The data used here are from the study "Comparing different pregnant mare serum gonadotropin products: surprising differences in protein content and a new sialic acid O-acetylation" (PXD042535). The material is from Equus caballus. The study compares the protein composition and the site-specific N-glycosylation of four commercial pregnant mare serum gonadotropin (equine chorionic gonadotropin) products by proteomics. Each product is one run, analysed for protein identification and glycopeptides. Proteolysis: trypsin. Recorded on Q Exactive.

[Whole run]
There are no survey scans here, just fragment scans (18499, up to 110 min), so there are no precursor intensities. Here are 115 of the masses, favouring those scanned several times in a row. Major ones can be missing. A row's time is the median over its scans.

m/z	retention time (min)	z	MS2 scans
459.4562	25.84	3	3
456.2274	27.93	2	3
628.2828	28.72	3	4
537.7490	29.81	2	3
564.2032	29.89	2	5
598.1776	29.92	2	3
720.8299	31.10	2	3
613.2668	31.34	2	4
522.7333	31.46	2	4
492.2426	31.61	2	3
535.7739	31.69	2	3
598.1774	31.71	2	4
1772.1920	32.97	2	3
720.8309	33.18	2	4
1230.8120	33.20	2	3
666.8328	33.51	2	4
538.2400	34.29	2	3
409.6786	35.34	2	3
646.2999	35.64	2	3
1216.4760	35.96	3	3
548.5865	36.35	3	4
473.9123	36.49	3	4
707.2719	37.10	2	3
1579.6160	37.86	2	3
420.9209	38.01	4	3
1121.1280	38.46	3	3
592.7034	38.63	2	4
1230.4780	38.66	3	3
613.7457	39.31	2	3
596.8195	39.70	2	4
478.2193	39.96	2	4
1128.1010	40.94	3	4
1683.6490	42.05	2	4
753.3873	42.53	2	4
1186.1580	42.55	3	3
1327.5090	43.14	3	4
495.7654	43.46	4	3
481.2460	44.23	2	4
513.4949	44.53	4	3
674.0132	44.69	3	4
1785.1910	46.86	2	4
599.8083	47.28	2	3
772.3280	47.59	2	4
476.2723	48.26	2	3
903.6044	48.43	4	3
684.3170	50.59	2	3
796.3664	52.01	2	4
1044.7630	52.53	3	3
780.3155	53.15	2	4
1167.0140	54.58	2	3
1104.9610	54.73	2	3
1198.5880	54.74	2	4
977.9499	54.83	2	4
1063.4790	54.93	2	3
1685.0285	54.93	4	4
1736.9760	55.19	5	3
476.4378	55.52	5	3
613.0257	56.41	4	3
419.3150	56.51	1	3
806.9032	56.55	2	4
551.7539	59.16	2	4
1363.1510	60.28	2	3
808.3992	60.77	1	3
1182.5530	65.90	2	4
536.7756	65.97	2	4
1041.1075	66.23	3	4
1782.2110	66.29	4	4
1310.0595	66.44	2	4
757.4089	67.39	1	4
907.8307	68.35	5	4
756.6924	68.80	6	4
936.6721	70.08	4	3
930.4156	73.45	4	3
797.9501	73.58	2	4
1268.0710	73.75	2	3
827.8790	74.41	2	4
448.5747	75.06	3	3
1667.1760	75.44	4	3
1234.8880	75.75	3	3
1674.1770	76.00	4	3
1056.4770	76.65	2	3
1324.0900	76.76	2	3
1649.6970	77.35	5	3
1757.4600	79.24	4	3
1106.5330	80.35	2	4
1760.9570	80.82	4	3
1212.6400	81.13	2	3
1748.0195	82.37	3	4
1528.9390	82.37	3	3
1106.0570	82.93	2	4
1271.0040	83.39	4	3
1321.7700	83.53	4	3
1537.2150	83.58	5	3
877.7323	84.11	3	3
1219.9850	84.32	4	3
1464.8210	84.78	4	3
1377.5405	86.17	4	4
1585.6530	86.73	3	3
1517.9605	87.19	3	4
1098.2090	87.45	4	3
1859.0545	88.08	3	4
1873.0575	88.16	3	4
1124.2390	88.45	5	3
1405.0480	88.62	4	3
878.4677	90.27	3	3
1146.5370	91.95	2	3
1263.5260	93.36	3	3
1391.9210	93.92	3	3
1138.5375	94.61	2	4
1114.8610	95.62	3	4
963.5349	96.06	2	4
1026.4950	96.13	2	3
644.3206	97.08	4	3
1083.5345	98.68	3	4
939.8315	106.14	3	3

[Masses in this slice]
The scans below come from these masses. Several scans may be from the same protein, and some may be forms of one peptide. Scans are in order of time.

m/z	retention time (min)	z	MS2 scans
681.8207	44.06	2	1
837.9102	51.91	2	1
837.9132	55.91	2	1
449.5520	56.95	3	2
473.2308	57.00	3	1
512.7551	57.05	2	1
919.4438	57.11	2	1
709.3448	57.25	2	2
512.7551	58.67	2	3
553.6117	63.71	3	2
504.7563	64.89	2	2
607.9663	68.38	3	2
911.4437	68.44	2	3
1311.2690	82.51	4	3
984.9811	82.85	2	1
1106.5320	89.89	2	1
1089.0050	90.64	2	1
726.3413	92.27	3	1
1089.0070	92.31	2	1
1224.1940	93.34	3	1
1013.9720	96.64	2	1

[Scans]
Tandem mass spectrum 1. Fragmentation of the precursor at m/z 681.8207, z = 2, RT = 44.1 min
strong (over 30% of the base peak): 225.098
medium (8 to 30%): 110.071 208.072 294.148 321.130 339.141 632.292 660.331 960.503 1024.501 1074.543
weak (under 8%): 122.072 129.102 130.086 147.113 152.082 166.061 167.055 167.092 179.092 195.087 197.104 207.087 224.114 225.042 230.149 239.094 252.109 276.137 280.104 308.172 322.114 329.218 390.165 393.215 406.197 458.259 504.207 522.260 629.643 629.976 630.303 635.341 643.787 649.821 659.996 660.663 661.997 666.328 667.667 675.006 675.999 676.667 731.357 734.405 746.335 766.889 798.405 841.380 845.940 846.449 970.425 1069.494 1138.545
Peak annotations: 110.071 (immonium H); 129.102 (y1-H2O); 130.086 (y1-NH3); 147.113 (y1); 197.104 (a2); 207.087 (b2-H2O); 224.114 (int HN-CO); 225.098 (b2); 230.149 (y2-CH4SO); 252.109 (int HN); 276.137 (y2-H2O); 294.148 (y2); 321.130 (b3-H2O); 322.114 (b3-NH3); 329.218 (y3-CH4SO); 339.141 (b3); 390.165 (int PEY); 393.215 (y3); 406.197 (int EYL); 458.259 (y4-CH4SO); 504.207 (int NPEY); 522.260 (y4); 632.292 (int PEYLE); 635.341 (y5); 649.821 (prec-CH4SO++); 731.357 (int PEYLEV); 734.405 (y6-CH4SO); 798.405 (y6); 841.380 (b7); 960.503 (y8-CH4SO); 970.425 (b8); 1024.501 (y8); 1069.494 (b9); 1074.543 (y9-CH4SO); 1138.545 (y9)
Candidates, best first:
1. SHNPEYLEVM[+15.9949]K 0.99
Protein: Lipocalin/cytosolic fatty-acid binding domain-containing protein (LOC100050100, A0A9L0RPN5)

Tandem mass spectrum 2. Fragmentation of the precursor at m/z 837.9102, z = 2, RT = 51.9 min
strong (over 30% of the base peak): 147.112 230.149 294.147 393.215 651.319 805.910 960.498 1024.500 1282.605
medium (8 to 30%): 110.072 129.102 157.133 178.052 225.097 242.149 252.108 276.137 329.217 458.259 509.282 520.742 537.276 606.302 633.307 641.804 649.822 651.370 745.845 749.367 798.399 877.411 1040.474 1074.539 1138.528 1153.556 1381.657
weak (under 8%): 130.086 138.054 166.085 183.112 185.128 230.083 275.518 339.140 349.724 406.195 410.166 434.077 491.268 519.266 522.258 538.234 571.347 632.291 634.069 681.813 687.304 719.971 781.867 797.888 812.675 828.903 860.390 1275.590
Against scan 1, the neutral mass is about 312.18 Da heavier. The peaks in common include scan 1's y1, y2, y3, y4, y6, y8 and y9. Shifted by that mass: scan 1's b2 to 537.276 (b6 here), b3 to 651.319 (b7 here), b7 to 1153.556 (b11 here), b8 to 1282.605 (b12 here), b9 to 1381.657 (b13 here).
Peak annotations: 110.072 (immonium H); 129.102 (y1-H2O); 130.086 (y1-NH3); 147.112 (y1); 157.133 (a2); 185.128 (b2); 225.097 (int SH); 230.149 (y2-CH4SO); 242.149 (b3); 252.108 (int HN); 276.137 (y2-H2O); 294.147 (y2); 329.217 (y3-CH4SO); 339.140 (int SHN); 393.215 (y3); 406.195 (int EYL); 458.259 (y4-CH4SO); 509.282 (a6); 519.266 (b6-H2O); 520.742 (b10++); 522.258 (y4); 537.276 (b6); 632.291 (int PEYLE); 633.307 (b7-H2O); 641.804 (b12++); 649.822 (y11-CH4SO++); 651.319 (b7); 681.813 (y11++); 745.845 (y13++); 798.399 (y6); 805.910 (prec-CH4SO++); 828.903 (prec-H2O++); 860.390 (b9-NH3); 877.411 (b9); 960.498 (y8-CH4SO); 1024.500 (y8); 1040.474 (b10); 1074.539 (y9-CH4SO); 1138.528 (y9); 1153.556 (b11); 1275.590 (y10); 1282.605 (b12); 1381.657 (b13)
Candidates, best first:
1. IAGASHNPEYLEVM[+15.9949]K 0.99
Protein: Lipocalin/cytosolic fatty-acid binding domain-containing protein (LOC100050100, A0A9L0RPN5)

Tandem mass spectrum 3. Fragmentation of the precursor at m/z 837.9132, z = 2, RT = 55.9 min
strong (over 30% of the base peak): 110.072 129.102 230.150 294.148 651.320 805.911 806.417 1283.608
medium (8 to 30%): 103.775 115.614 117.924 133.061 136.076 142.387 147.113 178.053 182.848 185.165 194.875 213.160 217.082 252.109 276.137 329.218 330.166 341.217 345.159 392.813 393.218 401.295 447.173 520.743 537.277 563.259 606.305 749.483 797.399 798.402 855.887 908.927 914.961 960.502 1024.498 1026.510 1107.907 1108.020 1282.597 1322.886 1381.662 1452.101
Same precursor as scan 2, but 4 min later. Shared peaks include that scan's b10++, b12, b13, y1, y2, y3, y6 and y8.
Peak annotations: 110.072 (immonium H); 129.102 (y1-H2O); 136.076 (immonium Y); 147.113 (y1); 230.150 (y2-CH4SO); 276.137 (y2-H2O); 294.148 (y2); 329.218 (y3-CH4SO); 393.218 (y3); 520.743 (b10++); 537.277 (b6); 651.320 (b7); 798.402 (y6); 805.911 (prec-CH4SO++); 806.417 (prec-CH4SO++ isotope); 960.502 (y8-CH4SO); 1024.498 (y8); 1282.597 (b12); 1381.662 (b13)
Candidates, best first:
1. IAGASHNPEYLEVM[+15.9949]K 0.99
Protein: Lipocalin/cytosolic fatty-acid binding domain-containing protein (LOC100050100, A0A9L0RPN5)

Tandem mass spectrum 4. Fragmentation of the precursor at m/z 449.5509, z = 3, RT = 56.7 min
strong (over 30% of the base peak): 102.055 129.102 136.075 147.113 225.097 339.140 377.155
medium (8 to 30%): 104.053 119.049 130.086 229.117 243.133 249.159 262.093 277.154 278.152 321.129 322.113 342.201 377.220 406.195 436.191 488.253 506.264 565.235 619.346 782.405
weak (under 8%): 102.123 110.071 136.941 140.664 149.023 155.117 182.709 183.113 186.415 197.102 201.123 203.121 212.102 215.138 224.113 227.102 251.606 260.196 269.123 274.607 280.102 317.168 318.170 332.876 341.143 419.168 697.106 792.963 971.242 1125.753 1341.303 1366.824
Against scan 1, the neutral mass is about 16.00 Da lighter. Shared peaks include scan 1's b2, b3 and y1. Shifted by that mass: scan 1's y2 to 278.152, y3 to 377.220, y4 to 506.264, y5 to 619.346, y6 to 782.405.
Peak annotations: 102.055 (immonium E); 104.053 (immonium M); 110.071 (immonium H); 129.102 (y1-H2O); 130.086 (y1-NH3); 136.075 (immonium Y); 147.113 (y1); 197.102 (a2); 201.123 (int EV-CO); 212.102 (int NP); 215.138 (int LE-CO); 225.097 (b2); 227.102 (int PE); 229.117 (int EV); 243.133 (int LE); 249.159 (int YL-CO); 274.607 (b5-NH3++); 277.154 (int YL); 278.152 (y2); 321.129 (b3-H2O); 322.113 (b3-NH3); 339.140 (b3); 341.143 (int NPE); 342.201 (int LEV); 377.220 (y3); 406.195 (int EYL); 419.168 (b4-NH3); 436.191 (b4); 488.253 (y4-H2O); 506.264 (y4); 565.235 (b5); 619.346 (y5); 782.405 (y6)
Candidates, best first:
1. SHNPEYLEVMK 0.99
Protein: Lipocalin/cytosolic fatty-acid binding domain-containing protein (LOC100050100, A0A9L0RPN5)

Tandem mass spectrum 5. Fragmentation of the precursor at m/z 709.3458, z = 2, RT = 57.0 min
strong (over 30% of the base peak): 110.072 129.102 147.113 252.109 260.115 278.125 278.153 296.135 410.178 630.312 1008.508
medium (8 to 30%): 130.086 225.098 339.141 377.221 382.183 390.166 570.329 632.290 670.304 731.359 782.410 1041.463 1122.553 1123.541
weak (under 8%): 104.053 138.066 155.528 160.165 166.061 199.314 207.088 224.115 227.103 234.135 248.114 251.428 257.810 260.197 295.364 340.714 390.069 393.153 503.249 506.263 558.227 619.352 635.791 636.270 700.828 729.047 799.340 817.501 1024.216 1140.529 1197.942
Compared with scan 4, the neutral mass is about 71.05 Da heavier. Recurring here: that scan's y1, y2, y3, y4, y5 and y6. Shifted by that mass: that scan's b2 to 296.135 (b3 here), b3 to 410.178 (b4 here), b5 to 636.270 (b6 here).
Peak annotations: 104.053 (immonium M); 110.072 (immonium H); 129.102 (y1-H2O); 130.086 (y1-NH3); 147.113 (y1); 207.088 (int SH-H2O); 224.115 (int HN-CO); 225.098 (int SH); 227.103 (int PE); 252.109 (int HN); 278.125 (b3-H2O); 278.153 (y2); 296.135 (b3); 339.141 (int SHN); 377.221 (y3); 382.183 (a4); 390.166 (int PEY); 393.153 (b4-NH3); 410.178 (b4); 503.249 (int PEYL); 506.263 (y4); 619.352 (y5); 630.312 (y10++); 632.290 (int PEYLE); 636.270 (b6); 700.828 (prec-NH3++); 731.359 (int PEYLEV); 782.410 (y6); 799.340 (b7); 1008.508 (y8); 1041.463 (b9); 1122.553 (y9); 1140.529 (b10)
Candidates, best first:
1. ASHNPEYLEVMK 0.99
Protein: Lipocalin/cytosolic fatty-acid binding domain-containing protein (LOC100050100, A0A9L0RPN5)

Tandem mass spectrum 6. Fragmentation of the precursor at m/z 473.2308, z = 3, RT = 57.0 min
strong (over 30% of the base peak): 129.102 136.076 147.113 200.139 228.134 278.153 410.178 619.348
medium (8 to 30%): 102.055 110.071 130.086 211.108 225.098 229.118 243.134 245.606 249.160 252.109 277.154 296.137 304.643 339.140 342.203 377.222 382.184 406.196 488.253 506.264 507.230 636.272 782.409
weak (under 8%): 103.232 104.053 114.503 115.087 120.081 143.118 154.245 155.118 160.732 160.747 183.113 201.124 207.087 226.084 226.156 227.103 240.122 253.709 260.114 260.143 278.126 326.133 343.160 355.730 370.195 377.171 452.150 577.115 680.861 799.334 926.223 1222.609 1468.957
The same neutral mass as scan 5, at another charge and at about the same time. The peaks in common include that scan's b6, b7, y1, y2, y3, y4, y5 and y6.
Peak annotations: 102.055 (immonium E); 104.053 (immonium M); 110.071 (immonium H); 129.102 (y1-H2O); 130.086 (y1-NH3); 136.076 (immonium Y); 147.113 (y1); 201.124 (int EV-CO); 207.087 (int SH-H2O); 211.108 (int EV-H2O); 225.098 (int SH); 227.103 (int PE); 229.118 (int EV); 243.134 (int LE); 245.606 (b5-NH3++); 249.160 (int YL-CO); 252.109 (int HN); 260.143 (y2-H2O); 277.154 (int YL); 278.126 (b3-H2O); 278.153 (y2); 296.137 (b3); 339.140 (int SHN); 342.203 (int LEV); 377.222 (y3); 382.184 (a4); 406.196 (int EYL); 410.178 (b4); 488.253 (y4-H2O); 506.264 (y4); 507.230 (b5); 619.348 (y5); 636.272 (b6); 782.409 (y6); 799.334 (b7)
Candidates, best first:
1. ASHNPEYLEVMK 0.99
Protein: Lipocalin/cytosolic fatty-acid binding domain-containing protein (LOC100050100, A0A9L0RPN5)

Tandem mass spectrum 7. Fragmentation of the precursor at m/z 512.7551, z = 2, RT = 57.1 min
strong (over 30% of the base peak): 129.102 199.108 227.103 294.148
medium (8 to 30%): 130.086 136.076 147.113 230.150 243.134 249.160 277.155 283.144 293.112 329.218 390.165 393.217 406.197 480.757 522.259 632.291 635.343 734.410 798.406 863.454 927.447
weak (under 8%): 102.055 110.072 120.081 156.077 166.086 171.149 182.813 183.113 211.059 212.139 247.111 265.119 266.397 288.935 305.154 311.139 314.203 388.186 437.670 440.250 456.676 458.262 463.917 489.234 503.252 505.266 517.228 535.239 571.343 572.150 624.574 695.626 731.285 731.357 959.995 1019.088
Against scan 1, the neutral mass is about 338.13 Da lighter. Recurring here: scan 1's y1, y2, y3, y4, y5 and y6. Moved by the same mass: that scan's b7 to 503.252 (b4 here), b8 to 632.291 (b5 here), b9 to 731.357 (b6 here).
Peak annotations: 102.055 (immonium E); 129.102 (y1-H2O); 130.086 (y1-NH3); 136.076 (immonium Y); 147.113 (y1); 199.108 (a2); 227.103 (b2); 230.150 (y2-CH4SO); 243.134 (int LE); 247.111 (int VM[+15.9949]); 249.160 (int YL-CO); 265.119 (int EY-CO); 277.155 (int YL); 293.112 (int EY); 294.148 (y2); 329.218 (y3-CH4SO); 388.186 (int EYL-H2O); 390.165 (b3); 393.217 (y3); 406.197 (int EYL); 458.262 (y4-CH4SO); 480.757 (prec-CH4SO++); 489.234 (int LEVM[+15.9949]); 503.252 (b4); 505.266 (int YLEV); 522.259 (y4); 535.239 (int EYLE); 571.343 (y5-CH4SO); 632.291 (b5); 635.343 (y5); 731.357 (b6); 734.410 (y6-CH4SO); 798.406 (y6); 863.454 (y7-CH4SO); 927.447 (y7)
Candidates, best first:
1. PEYLEVM[+15.9949]K 0.99
Protein: Lipocalin/cytosolic fatty-acid binding domain-containing protein (LOC100050100, A0A9L0RPN5)

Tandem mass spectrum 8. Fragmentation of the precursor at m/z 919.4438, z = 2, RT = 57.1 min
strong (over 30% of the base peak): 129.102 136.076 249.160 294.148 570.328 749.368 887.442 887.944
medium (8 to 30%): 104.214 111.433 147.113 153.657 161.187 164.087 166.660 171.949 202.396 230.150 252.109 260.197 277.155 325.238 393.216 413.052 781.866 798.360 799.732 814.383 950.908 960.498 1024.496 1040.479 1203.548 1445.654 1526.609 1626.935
Compared with scan 3, the neutral mass is about 163.06 Da heavier. The peaks in common include that scan's y1, y2, y3 and y8. Shifted by that mass: scan 3's b7 to 814.383 (b8 here).
Peak annotations: 129.102 (y1-H2O); 136.076 (immonium Y); 147.113 (y1); 230.150 (y2-CH4SO); 249.160 (a2); 277.155 (b2); 294.148 (y2); 393.216 (y3); 814.383 (b8); 887.442 (prec-CH4SO++); 887.944 (prec-CH4SO++ isotope); 960.498 (y8-CH4SO); 1024.496 (y8); 1040.479 (b10); 1203.548 (b11)
Candidates, best first:
1. YIAGASHNPEYLEVM[+15.9949]K 0.90
Protein: Lipocalin/cytosolic fatty-acid binding domain-containing protein (LOC100050100, A0A9L0RPN5)

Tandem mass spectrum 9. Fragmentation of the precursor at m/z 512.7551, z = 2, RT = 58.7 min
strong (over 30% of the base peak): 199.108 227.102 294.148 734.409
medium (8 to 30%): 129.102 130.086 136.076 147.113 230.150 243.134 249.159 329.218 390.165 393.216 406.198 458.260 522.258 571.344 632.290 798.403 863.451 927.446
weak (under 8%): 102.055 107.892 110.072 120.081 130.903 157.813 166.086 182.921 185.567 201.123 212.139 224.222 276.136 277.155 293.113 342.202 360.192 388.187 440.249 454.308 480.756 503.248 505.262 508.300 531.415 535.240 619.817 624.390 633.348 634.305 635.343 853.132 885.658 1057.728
The same precursor as scan 7, but 2 min later. The peaks in common include that scan's b5, y1, y2, y3, y4, y5, y6 and y7.
Peak annotations: 102.055 (immonium E); 129.102 (y1-H2O); 130.086 (y1-NH3); 136.076 (immonium Y); 147.113 (y1); 199.108 (a2); 227.102 (b2); 230.150 (y2-CH4SO); 243.134 (int LE); 249.159 (int YL-CO); 276.136 (y2-H2O); 277.155 (int YL); 293.113 (int EY); 294.148 (y2); 329.218 (y3-CH4SO); 342.202 (int LEV); 388.187 (int EYL-H2O); 390.165 (b3); 393.216 (y3); 406.198 (int EYL); 458.260 (y4-CH4SO); 480.756 (prec-CH4SO++); 503.248 (b4); 505.262 (int YLEV); 522.258 (y4); 535.240 (int EYLE); 571.344 (y5-CH4SO); 632.290 (b5); 635.343 (y5); 734.409 (y6-CH4SO); 798.403 (y6); 863.451 (y7-CH4SO); 927.446 (y7)
Candidates, best first:
1. PEYLEVM[+15.9949]K 0.99
Protein: Lipocalin/cytosolic fatty-acid binding domain-containing protein (LOC100050100, A0A9L0RPN5)

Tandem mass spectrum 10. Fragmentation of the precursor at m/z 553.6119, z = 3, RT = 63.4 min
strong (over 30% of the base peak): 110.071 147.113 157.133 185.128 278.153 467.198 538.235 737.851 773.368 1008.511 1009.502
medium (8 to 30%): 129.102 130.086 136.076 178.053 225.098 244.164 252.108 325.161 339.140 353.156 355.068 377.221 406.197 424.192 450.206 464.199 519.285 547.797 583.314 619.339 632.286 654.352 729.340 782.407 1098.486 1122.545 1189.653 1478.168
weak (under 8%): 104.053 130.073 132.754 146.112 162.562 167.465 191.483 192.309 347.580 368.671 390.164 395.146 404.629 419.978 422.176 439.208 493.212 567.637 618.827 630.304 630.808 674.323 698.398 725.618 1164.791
Compared with scan 2, this peptide measures about 15.99 Da lighter. Shared peaks include that scan's b2 and y1. Shifted by that mass: that scan's y2 to 278.153, y3 to 377.221, y6 to 782.407, y8 to 1008.511, y9 to 1122.545.
Peak annotations: 104.053 (immonium M); 110.071 (immonium H); 129.102 (y1-H2O); 130.086 (y1-NH3); 136.076 (immonium Y); 147.113 (y1); 157.133 (a2); 185.128 (b2); 225.098 (int SH); 252.108 (int HN); 278.153 (y2); 339.140 (int SHN); 353.156 (int GASH); 377.221 (y3); 390.164 (int PEY); 406.197 (int EYL); 439.208 (b9++); 619.339 (y5); 630.304 (y10++); 630.808 (y10++ isotope); 632.286 (int PEYLE); 729.340 (y13-NH3++); 737.851 (y13++); 773.368 (y14++); 782.407 (y6); 1008.511 (y8); 1122.545 (y9)
Candidates, best first:
1. IAGASHNPEYLEVMK 0.99
Protein: Lipocalin/cytosolic fatty-acid binding domain-containing protein (LOC100050100, A0A9L0RPN5)

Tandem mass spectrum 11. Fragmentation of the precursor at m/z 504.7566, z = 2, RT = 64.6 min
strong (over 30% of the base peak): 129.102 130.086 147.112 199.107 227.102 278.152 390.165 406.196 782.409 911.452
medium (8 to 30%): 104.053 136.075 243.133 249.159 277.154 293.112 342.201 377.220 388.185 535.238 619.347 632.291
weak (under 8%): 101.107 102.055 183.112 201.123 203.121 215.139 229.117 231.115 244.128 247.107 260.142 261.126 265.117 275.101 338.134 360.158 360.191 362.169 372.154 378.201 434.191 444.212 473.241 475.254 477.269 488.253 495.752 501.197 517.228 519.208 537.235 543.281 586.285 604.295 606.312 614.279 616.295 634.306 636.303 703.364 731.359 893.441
Compared with scan 7, the neutral mass is about 16.00 Da lighter. Shared peaks include scan 7's b2, b3, b5, b6 and y1. Shifted by that mass: scan 7's y2 to 278.152, y3 to 377.220, y5 to 619.347, y6 to 782.409, y7 to 911.452.
Peak annotations: 101.107 (immonium K); 102.055 (immonium E); 104.053 (immonium M); 129.102 (y1-H2O); 130.086 (y1-NH3); 136.075 (immonium Y); 147.112 (y1); 199.107 (a2); 201.123 (int EV-CO); 203.121 (int VM-CO); 215.139 (int LE-CO); 227.102 (b2); 229.117 (int EV); 231.115 (int VM); 243.133 (int LE); 249.159 (int YL-CO); 260.142 (y2-H2O); 261.126 (y2-NH3); 265.117 (int EY-CO); 275.101 (int EY-H2O); 277.154 (int YL); 278.152 (y2); 293.112 (int EY); 342.201 (int LEV); 360.158 (int EVM); 360.191 (y3-NH3); 362.169 (a3); 372.154 (b3-H2O); 377.220 (y3); 388.185 (int EYL-H2O); 390.165 (b3); 406.196 (int EYL); 473.241 (int LEVM); 488.253 (y4-H2O); 495.752 (prec-H2O++); 535.238 (int EYLE); 604.295 (a5); 614.279 (b5-H2O); 619.347 (y5); 632.291 (b5); 703.364 (a6); 731.359 (b6); 782.409 (y6); 893.441 (y7-H2O); 911.452 (y7)
Candidates, best first:
1. PEYLEVMK 0.99
Protein: Lipocalin/cytosolic fatty-acid binding domain-containing protein (LOC100050100, A0A9L0RPN5)

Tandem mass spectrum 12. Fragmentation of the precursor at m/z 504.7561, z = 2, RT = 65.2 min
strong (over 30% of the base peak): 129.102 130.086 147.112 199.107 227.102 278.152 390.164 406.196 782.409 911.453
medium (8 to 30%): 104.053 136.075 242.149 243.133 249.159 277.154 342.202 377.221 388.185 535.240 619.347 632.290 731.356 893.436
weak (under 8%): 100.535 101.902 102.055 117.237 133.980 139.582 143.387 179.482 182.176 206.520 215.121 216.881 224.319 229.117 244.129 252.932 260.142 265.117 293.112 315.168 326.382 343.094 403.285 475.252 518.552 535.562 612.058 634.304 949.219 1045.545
Same precursor as scan 11. Shared peaks include scan 11's b5, b6, y1, y2, y3, y5, y6 and y7.
Peak annotations: 102.055 (immonium E); 104.053 (immonium M); 129.102 (y1-H2O); 130.086 (y1-NH3); 136.075 (immonium Y); 147.112 (y1); 199.107 (a2); 227.102 (b2); 229.117 (int EV); 243.133 (int LE); 249.159 (int YL-CO); 260.142 (y2-H2O); 265.117 (int EY-CO); 277.154 (int YL); 278.152 (y2); 293.112 (int EY); 342.202 (int LEV); 377.221 (y3); 388.185 (int EYL-H2O); 390.164 (b3); 406.196 (int EYL); 535.240 (int EYLE); 619.347 (y5); 632.290 (b5); 731.356 (b6); 782.409 (y6); 893.436 (y7-H2O); 911.453 (y7)
Candidates, best first:
1. PEYLEVMK 0.99
Protein: Lipocalin/cytosolic fatty-acid binding domain-containing protein (LOC100050100, A0A9L0RPN5)

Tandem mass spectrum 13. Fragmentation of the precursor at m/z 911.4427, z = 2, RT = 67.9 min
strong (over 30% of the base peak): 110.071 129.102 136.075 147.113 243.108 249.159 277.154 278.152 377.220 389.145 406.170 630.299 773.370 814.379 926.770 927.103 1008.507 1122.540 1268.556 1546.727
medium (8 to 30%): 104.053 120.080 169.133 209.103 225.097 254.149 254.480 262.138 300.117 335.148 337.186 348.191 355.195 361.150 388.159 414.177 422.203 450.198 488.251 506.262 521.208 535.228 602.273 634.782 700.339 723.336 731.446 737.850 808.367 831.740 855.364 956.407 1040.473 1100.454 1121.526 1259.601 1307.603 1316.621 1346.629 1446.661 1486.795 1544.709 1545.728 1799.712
Compared with scan 8, this peptide measures about 16.00 Da lighter. The peaks in common include that scan's b2, b8, b10 and y1. Moved by the same mass: that scan's y2 to 278.152, y3 to 377.220, y8 to 1008.507.
Peak annotations: 104.053 (immonium M); 110.071 (immonium H); 129.102 (y1-H2O); 136.075 (immonium Y); 147.113 (y1); 225.097 (int SH); 249.159 (a2); 277.154 (b2); 278.152 (y2); 348.191 (b3); 377.220 (y3); 488.251 (y4-H2O); 506.262 (y4); 602.273 (b11++); 630.299 (y10++); 700.339 (b7); 723.336 (b13++); 737.850 (y13++); 773.370 (y14++); 814.379 (b8); 1008.507 (y8); 1040.473 (b10); 1122.540 (y9); 1259.601 (y10); 1316.621 (b12); 1346.629 (y11); 1545.728 (y14); 1546.727 (y14 isotope)
Candidates, best first:
1. YIAGASHNPEYLEVMK 0.99
Protein: Lipocalin/cytosolic fatty-acid binding domain-containing protein (LOC100050100, A0A9L0RPN5)

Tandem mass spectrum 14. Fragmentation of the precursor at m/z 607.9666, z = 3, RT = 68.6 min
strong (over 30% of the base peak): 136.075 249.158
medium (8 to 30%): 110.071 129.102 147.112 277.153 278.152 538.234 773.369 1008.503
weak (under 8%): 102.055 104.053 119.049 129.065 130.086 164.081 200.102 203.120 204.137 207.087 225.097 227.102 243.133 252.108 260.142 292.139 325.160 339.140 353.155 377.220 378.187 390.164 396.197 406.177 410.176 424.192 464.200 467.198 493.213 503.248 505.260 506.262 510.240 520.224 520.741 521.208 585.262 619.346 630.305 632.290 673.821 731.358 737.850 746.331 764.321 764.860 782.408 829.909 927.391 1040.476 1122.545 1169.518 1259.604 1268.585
The same neutral mass as scan 13, at another charge. Recurring here: that scan's y3, y4, y8, y9, y10, y10++, y13++ and y14++.
Peak annotations: 102.055 (immonium E); 104.053 (immonium M); 110.071 (immonium H); 129.065 (int AG); 129.102 (y1-H2O); 130.086 (y1-NH3); 136.075 (immonium Y); 147.112 (y1); 200.102 (int AGA); 207.087 (int SH-H2O); 225.097 (int SH); 227.102 (int PE); 243.133 (int LE); 249.158 (a2); 252.108 (int HN); 260.142 (y2-H2O); 277.153 (b2); 278.152 (y2); 339.140 (int SHN); 353.155 (int GASH); 377.220 (y3); 390.164 (int PEY); 410.176 (int ASHN); 503.248 (int PEYL); 505.260 (int YLEV); 506.262 (y4); 520.741 (b10++); 619.346 (y5); 630.305 (y10++); 632.290 (int PEYLE); 673.821 (y11++); 731.358 (int PEYLEV); 737.850 (y13++); 764.860 (y14-NH3++); 773.369 (y14++); 782.408 (y6); 829.909 (y15++); 1008.503 (y8); 1040.476 (b10); 1122.545 (y9); 1259.604 (y10)
Candidates, best first:
1. YIAGASHNPEYLEVMK 0.99
Protein: Lipocalin/cytosolic fatty-acid binding domain-containing protein (LOC100050100, A0A9L0RPN5)

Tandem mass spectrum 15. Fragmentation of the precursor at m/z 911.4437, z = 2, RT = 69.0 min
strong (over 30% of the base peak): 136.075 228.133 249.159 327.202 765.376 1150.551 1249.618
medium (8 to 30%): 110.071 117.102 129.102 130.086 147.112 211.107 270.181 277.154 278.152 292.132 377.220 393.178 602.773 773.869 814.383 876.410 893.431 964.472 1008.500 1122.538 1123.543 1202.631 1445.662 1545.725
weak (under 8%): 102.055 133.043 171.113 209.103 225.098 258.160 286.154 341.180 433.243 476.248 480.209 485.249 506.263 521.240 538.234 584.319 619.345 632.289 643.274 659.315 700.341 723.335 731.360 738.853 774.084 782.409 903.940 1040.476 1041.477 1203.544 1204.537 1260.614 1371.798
The same precursor as scan 13. Recurring here: that scan's b13++, y1, y2, y3, y4, y8, y9 and y14.
Peak annotations: 102.055 (immonium E); 110.071 (immonium H); 129.102 (y1-H2O); 130.086 (y1-NH3); 136.075 (immonium Y); 147.112 (y1); 225.098 (int SH); 249.159 (a2); 277.154 (b2); 278.152 (y2); 377.220 (y3); 476.248 (b5); 506.263 (y4); 619.345 (y5); 632.289 (int PEYLE); 700.341 (b7); 723.335 (b13++); 731.360 (int PEYLEV); 765.376 (y6-NH3); 782.409 (y6); 814.383 (b8); 893.431 (b9-H2O); 1008.500 (y8); 1040.476 (b10); 1041.477 (b10 isotope); 1122.538 (y9); 1123.543 (y9 isotope); 1203.544 (b11); 1445.662 (b13); 1545.725 (y14)
Candidates, best first:
1. YIAGASHNPEYLEVMK 0.99
Protein: Lipocalin/cytosolic fatty-acid binding domain-containing protein (LOC100050100, A0A9L0RPN5)

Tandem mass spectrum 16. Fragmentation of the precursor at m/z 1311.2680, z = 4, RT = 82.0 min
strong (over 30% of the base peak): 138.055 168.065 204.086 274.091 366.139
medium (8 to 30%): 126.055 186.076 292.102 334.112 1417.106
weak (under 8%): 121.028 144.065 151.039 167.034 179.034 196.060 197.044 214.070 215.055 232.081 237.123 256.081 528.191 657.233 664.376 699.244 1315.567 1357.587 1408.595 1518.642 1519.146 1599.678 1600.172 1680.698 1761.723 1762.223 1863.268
Peak annotations: no assignments
Candidates, best first: unassigned

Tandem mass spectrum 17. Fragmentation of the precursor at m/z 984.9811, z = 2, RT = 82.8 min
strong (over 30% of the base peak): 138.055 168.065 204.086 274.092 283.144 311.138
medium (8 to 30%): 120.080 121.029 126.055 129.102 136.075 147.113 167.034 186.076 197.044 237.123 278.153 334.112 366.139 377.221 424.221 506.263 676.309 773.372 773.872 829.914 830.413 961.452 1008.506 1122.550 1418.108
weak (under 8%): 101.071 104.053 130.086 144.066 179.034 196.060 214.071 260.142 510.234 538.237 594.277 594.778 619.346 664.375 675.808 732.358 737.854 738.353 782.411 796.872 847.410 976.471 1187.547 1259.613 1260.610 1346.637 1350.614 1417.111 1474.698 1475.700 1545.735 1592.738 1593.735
Against scan 14, this peptide measures about 147.07 Da heavier. The peaks in common include that scan's y5, y6, y8, y9, y10, y13++, y14++ and y15++. Shifted by that mass, divided by the ion's charge: scan 14's b2 to 424.221 (b3 here), b10 to 1187.547 (b11 here), b10++ to 594.277 (b11++ here).
Peak annotations: 104.053 (immonium M); 120.080 (immonium F); 129.102 (y1-H2O); 130.086 (y1-NH3); 136.075 (immonium Y); 147.113 (y1); 260.142 (y2-H2O); 278.153 (y2); 283.144 (a2); 311.138 (b2); 377.221 (y3); 424.221 (b3); 506.263 (y4); 594.277 (b11++); 594.778 (b11++ isotope); 619.346 (y5); 675.808 (b12++); 676.309 (b12++ isotope); 732.358 (b13++); 737.854 (y13++); 738.353 (y13++ isotope); 773.372 (y14++); 773.872 (y14++ isotope); 782.411 (y6); 796.872 (b14++); 829.914 (y15++); 830.413 (y15++ isotope); 847.410 (b8); 961.452 (b9); 976.471 (prec-NH3++); 1008.506 (y8); 1122.550 (y9); 1187.547 (b11); 1259.613 (y10); 1260.610 (y10 isotope); 1346.637 (y11); 1350.614 (b12); 1474.698 (y13); 1475.700 (y13 isotope); 1545.735 (y14); 1592.738 (b14); 1593.735 (b14 isotope)
Candidates, best first:
1. FYIAGASHNPEYLEVMK 0.99
Protein: Lipocalin/cytosolic fatty-acid binding domain-containing protein (LOC100050100, A0A9L0RPN5)

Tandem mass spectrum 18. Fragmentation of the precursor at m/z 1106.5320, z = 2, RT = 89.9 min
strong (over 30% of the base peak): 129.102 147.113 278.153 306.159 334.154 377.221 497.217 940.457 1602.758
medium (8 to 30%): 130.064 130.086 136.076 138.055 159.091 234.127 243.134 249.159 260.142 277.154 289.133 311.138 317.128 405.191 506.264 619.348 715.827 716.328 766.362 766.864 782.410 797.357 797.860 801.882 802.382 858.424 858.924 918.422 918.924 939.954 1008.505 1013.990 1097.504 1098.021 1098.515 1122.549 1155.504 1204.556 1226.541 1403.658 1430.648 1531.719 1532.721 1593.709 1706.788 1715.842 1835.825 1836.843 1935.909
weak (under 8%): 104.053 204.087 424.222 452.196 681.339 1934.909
Relative to scan 17, the neutral mass is about 243.10 Da heavier. Recurring here: that scan's y1, y2, y3, y4, y5, y6, y8 and y9. Shifted by that mass, divided by the ion's charge: scan 17's b9 to 1204.556 (b10 here), b11 to 1430.648 (b12 here), b11++ to 715.827 (b12++ here), b12 to 1593.709 (b13 here), b12++ to 797.357 (b13++ here).
Peak annotations: 104.053 (immonium M); 129.102 (y1-H2O); 130.086 (y1-NH3); 136.076 (immonium Y); 147.113 (y1); 159.091 (immonium W); 243.134 (int LE); 249.159 (int YI-CO); 260.142 (y2-H2O); 277.154 (int YI); 278.153 (y2); 306.159 (a2); 311.138 (int FY); 334.154 (b2); 377.221 (y3); 424.222 (int FYI); 497.217 (b3); 506.264 (y4); 619.348 (y5); 681.339 (b5); 715.827 (b12++); 716.328 (b12++ isotope); 766.362 (y13++); 766.864 (y13++ isotope); 782.410 (y6); 797.357 (b13++); 797.860 (b13++ isotope); 801.882 (y14++); 802.382 (y14++ isotope); 858.424 (y15++); 858.924 (y15++ isotope); 918.422 (b15++); 918.924 (b15++ isotope); 939.954 (y16++); 940.457 (y16++ isotope); 1008.505 (y8); 1098.021 (prec-NH3++); 1098.515 (prec-NH3++ isotope); 1122.549 (y9); 1204.556 (b10); 1403.658 (y11); 1430.648 (b12); 1531.719 (y13); 1532.721 (y13 isotope); 1593.709 (b13); 1602.758 (y14); 1706.788 (b14); 1715.842 (y15); 1835.825 (b15); 1836.843 (b15 isotope); 1934.909 (b16); 1935.909 (b16 isotope)
Candidates, best first:
1. WFYIAGASH[+57.0215]NPEYLEVMK 0.75
Protein: Lipocalin/cytosolic fatty-acid binding domain-containing protein (LOC100050100, A0A9L0RPN5), if the peptide is right

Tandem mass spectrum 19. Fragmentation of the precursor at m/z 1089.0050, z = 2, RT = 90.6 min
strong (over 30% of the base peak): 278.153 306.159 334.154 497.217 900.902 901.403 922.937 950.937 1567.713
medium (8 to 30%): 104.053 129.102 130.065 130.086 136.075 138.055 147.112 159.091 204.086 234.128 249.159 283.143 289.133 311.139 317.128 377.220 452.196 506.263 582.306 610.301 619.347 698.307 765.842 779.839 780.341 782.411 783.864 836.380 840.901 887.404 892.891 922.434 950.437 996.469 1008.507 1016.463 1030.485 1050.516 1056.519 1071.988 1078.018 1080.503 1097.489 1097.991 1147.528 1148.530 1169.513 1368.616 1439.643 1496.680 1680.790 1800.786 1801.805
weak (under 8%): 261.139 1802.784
Compared with scan 17, this peptide measures about 208.05 Da heavier. Shared peaks include that scan's y1, y2, y3, y4, y5 and y6. Moved by the same mass, divided by the ion's charge: that scan's b11++ to 698.307 (b12++ here), b12++ to 779.839 (b13++ here), b13++ to 836.380 (b14++ here), b14 to 1800.786 (b15 here), b14++ to 900.902 (b15++ here).
Peak annotations: 104.053 (immonium M); 129.102 (y1-H2O); 130.086 (y1-NH3); 136.075 (immonium Y); 147.112 (y1); 159.091 (immonium W); 278.153 (y2); 283.143 (int FY-CO); 306.159 (a2); 311.139 (int FY); 334.154 (b2); 377.220 (y3); 497.217 (b3); 506.263 (y4); 582.306 (a4); 610.301 (b4); 619.347 (y5); 698.307 (b12++); 779.839 (b13++); 782.411 (y6); 836.380 (b14++); 840.901 (y15++); 900.902 (b15++); 901.403 (b15++ isotope); 922.434 (y16++); 922.937 (y16++ isotope); 950.437 (b16++); 950.937 (b16++ isotope); 1030.485 (y8); 1080.503 (prec-NH3++); 1147.528 (b10); 1148.530 (b10 isotope); 1368.616 (y11); 1496.680 (y13); 1567.713 (y14); 1680.790 (y15); 1800.786 (b15)
Candidates, best first:
1. WFYIAGASHNPEYLEVMK with a sodium ion in place of a proton (+21.982 Da) (unlocalised) 0.90
Protein: Lipocalin/cytosolic fatty-acid binding domain-containing protein (LOC100050100, A0A9L0RPN5)

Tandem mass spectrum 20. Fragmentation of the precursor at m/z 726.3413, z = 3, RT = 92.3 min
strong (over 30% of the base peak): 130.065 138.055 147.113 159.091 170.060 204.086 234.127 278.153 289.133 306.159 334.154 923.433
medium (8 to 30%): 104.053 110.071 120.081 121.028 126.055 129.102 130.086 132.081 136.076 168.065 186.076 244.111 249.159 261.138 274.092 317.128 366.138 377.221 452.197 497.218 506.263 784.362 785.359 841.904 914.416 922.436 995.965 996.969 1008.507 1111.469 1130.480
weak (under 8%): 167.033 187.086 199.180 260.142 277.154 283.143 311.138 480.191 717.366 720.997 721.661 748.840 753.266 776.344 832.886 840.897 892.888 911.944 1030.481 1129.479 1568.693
Same neutral mass as scan 19, in a different charge state, but 2 min later. Recurring here: that scan's b3, y1, y2, y3, y4, y8, y15++ and y16++.
Peak annotations: 104.053 (immonium M); 110.071 (immonium H); 120.081 (immonium F); 129.102 (y1-H2O); 130.086 (y1-NH3); 136.076 (immonium Y); 147.113 (y1); 159.091 (immonium W); 260.142 (y2-H2O); 278.153 (y2); 306.159 (a2); 334.154 (b2); 377.221 (y3); 497.218 (b3); 506.263 (y4); 748.840 (y13++); 784.362 (y14++); 840.897 (y15++); 922.436 (y16++); 995.965 (y17++); 1030.481 (y8)
Candidates, best first:
1. WFYIAGASHNPEYLEVMK with a sodium ion in place of a proton (+21.982 Da); the site is not settled 0.90
Protein: Lipocalin/cytosolic fatty-acid binding domain-containing protein (LOC100050100, A0A9L0RPN5)

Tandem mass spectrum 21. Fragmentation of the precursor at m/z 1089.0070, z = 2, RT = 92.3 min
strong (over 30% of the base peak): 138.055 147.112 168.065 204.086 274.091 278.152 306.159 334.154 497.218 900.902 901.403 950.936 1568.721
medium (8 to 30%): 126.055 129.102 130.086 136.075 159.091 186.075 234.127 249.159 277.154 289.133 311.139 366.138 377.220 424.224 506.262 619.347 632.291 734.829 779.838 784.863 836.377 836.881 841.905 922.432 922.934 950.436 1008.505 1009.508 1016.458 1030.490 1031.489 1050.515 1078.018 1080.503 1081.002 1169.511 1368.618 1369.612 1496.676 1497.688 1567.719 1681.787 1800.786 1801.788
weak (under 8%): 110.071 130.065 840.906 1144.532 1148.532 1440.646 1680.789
Same neutral mass as scan 20, at another charge and at about the same time. Shared peaks include that scan's b3, y1, y2, y3, y4, y8, y15++ and y16++.
Peak annotations: 110.071 (immonium H); 129.102 (y1-H2O); 130.086 (y1-NH3); 136.075 (immonium Y); 147.112 (y1); 159.091 (immonium W); 249.159 (int YI-CO); 277.154 (int YI); 278.152 (y2); 306.159 (a2); 311.139 (int FY); 334.154 (b2); 377.220 (y3); 424.224 (int FYI); 497.218 (b3); 506.262 (y4); 619.347 (y5); 632.291 (y10-H2O++); 779.838 (b13++); 836.377 (b14++); 836.881 (b14++ isotope); 840.906 (y15++); 900.902 (b15++); 901.403 (b15++ isotope); 922.432 (y16++); 922.934 (y16++ isotope); 950.436 (b16++); 950.936 (b16++ isotope); 1030.490 (y8); 1031.489 (y8 isotope); 1080.503 (prec-NH3++); 1081.002 (prec-NH3++ isotope); 1144.532 (y9); 1368.618 (y11); 1369.612 (y11 isotope); 1496.676 (y13); 1497.688 (y13 isotope); 1567.719 (y14); 1568.721 (y14 isotope); 1680.789 (y15); 1681.787 (y15 isotope); 1800.786 (b15); 1801.788 (b15 isotope)
Candidates, best first:
1. WFYIAGASHNPEYLEVMK and a sodium ion in place of a proton (+21.982 Da), position not fixed by the fragments 0.90
Protein: Lipocalin/cytosolic fatty-acid binding domain-containing protein (LOC100050100, A0A9L0RPN5)

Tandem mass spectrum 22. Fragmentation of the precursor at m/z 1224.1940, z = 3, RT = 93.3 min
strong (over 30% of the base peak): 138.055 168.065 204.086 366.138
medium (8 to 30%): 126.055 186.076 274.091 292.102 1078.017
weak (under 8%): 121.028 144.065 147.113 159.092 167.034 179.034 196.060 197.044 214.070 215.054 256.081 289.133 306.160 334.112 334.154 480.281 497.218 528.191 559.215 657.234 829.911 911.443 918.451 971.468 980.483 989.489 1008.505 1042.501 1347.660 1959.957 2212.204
Peak annotations: no assignments
Candidates, best first: unidentified

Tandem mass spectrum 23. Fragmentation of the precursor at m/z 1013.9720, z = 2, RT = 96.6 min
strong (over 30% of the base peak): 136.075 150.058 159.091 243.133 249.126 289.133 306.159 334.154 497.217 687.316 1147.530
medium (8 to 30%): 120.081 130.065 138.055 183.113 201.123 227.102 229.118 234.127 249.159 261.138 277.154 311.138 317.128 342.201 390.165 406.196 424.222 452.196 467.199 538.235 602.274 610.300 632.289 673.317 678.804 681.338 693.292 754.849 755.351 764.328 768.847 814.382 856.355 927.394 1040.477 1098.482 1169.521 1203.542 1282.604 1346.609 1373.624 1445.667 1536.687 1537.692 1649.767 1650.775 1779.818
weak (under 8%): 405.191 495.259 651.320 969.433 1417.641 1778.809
Compared with scan 19, the neutral mass is about 150.07 Da lighter. Shared peaks include scan 19's b2, b3, b4 and b10. Shifted by that mass: scan 19's y13 to 1346.609 (y12 here), y14 to 1417.641 (y13 here).
Peak annotations: 120.081 (immonium F); 136.075 (immonium Y); 150.058 (y1); 159.091 (immonium W); 201.123 (int EV-CO); 227.102 (int PE); 229.118 (int EV); 243.133 (int LE); 249.126 (y2); 249.159 (int YI-CO); 277.154 (int YI); 306.159 (a2); 311.138 (int FY); 334.154 (b2); 342.201 (int LEV); 390.165 (int PEY); 406.196 (int EYL); 424.222 (int FYI); 495.259 (int FYIA); 497.217 (b3); 610.300 (b4); 632.289 (int PEYLE); 678.804 (b12-NH3++); 681.338 (b5); 687.316 (b12++); 768.847 (b13++); 1147.530 (b10); 1346.609 (y12); 1373.624 (b12); 1417.641 (y13); 1536.687 (b13); 1537.692 (b13 isotope); 1649.767 (b14); 1650.775 (b14 isotope); 1778.809 (b15); 1779.818 (b15 isotope)
Candidates, best first:
1. WFYIAGASHNPEYLEVM 0.99
Protein: Lipocalin/cytosolic fatty-acid binding domain-containing protein (LOC100050100, A0A9L0RPN5)

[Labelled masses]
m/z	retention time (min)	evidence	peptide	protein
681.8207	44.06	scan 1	SHNPEYLEVM[+15.9949]K	Lipocalin/cytosolic fatty-acid binding domain-containing protein (A0A9L0RPN5)
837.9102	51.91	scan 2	IAGASHNPEYLEVM[+15.9949]K	Lipocalin/cytosolic fatty-acid binding domain-containing protein (A0A9L0RPN5)
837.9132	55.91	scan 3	IAGASHNPEYLEVM[+15.9949]K	Lipocalin/cytosolic fatty-acid binding domain-containing protein (A0A9L0RPN5)
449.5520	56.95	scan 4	SHNPEYLEVMK	Lipocalin/cytosolic fatty-acid binding domain-containing protein (A0A9L0RPN5)
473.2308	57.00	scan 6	ASHNPEYLEVMK	Lipocalin/cytosolic fatty-acid binding domain-containing protein (A0A9L0RPN5)
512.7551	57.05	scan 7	PEYLEVM[+15.9949]K	Lipocalin/cytosolic fatty-acid binding domain-containing protein (A0A9L0RPN5)
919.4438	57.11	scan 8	YIAGASHNPEYLEVM[+15.9949]K	Lipocalin/cytosolic fatty-acid binding domain-containing protein (A0A9L0RPN5)
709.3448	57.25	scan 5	ASHNPEYLEVMK	Lipocalin/cytosolic fatty-acid binding domain-containing protein (A0A9L0RPN5)
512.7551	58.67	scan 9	PEYLEVM[+15.9949]K	Lipocalin/cytosolic fatty-acid binding domain-containing protein (A0A9L0RPN5)
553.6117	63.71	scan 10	IAGASHNPEYLEVMK	Lipocalin/cytosolic fatty-acid binding domain-containing protein (A0A9L0RPN5)
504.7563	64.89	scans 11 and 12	PEYLEVMK	Lipocalin/cytosolic fatty-acid binding domain-containing protein (A0A9L0RPN5)
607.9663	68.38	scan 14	YIAGASHNPEYLEVMK	Lipocalin/cytosolic fatty-acid binding domain-containing protein (A0A9L0RPN5)
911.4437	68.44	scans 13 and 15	YIAGASHNPEYLEVMK	Lipocalin/cytosolic fatty-acid binding domain-containing protein (A0A9L0RPN5)
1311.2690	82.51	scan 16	unlabelled	-
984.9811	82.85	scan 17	FYIAGASHNPEYLEVMK	Lipocalin/cytosolic fatty-acid binding domain-containing protein (A0A9L0RPN5)
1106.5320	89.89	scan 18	WFYIAGASH[+57.0215]NPEYLEVMK (uncertain)	Lipocalin/cytosolic fatty-acid binding domain-containing protein (A0A9L0RPN5), if the peptide is right
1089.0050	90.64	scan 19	WFYIAGASHNPEYLEVMK + a sodium ion in place of a proton (+21.982 Da) (site open)	Lipocalin/cytosolic fatty-acid binding domain-containing protein (A0A9L0RPN5)
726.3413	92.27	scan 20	WFYIAGASHNPEYLEVMK with a sodium ion in place of a proton (+21.982 Da); the site is not settled	Lipocalin/cytosolic fatty-acid binding domain-containing protein (A0A9L0RPN5)
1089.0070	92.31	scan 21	WFYIAGASHNPEYLEVMK plus a sodium ion in place of a proton (+21.982 Da), site not determined	Lipocalin/cytosolic fatty-acid binding domain-containing protein (A0A9L0RPN5)
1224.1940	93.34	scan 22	unlabelled	-
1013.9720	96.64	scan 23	WFYIAGASHNPEYLEVM	Lipocalin/cytosolic fatty-acid binding domain-containing protein (A0A9L0RPN5)

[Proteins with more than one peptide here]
- Scans 1, 2, 3, 4, 5, 6, 7, 8, 9, 10, 11, 12, 13, 14, 15, 17, 19, 20, 21 and 23: 8 peptides of Lipocalin/cytosolic fatty-acid binding domain-containing protein (LOC100050100, A0A9L0RPN5). These scans cover residues 43-60 of its 201 residues. Scan 18 may belong here too.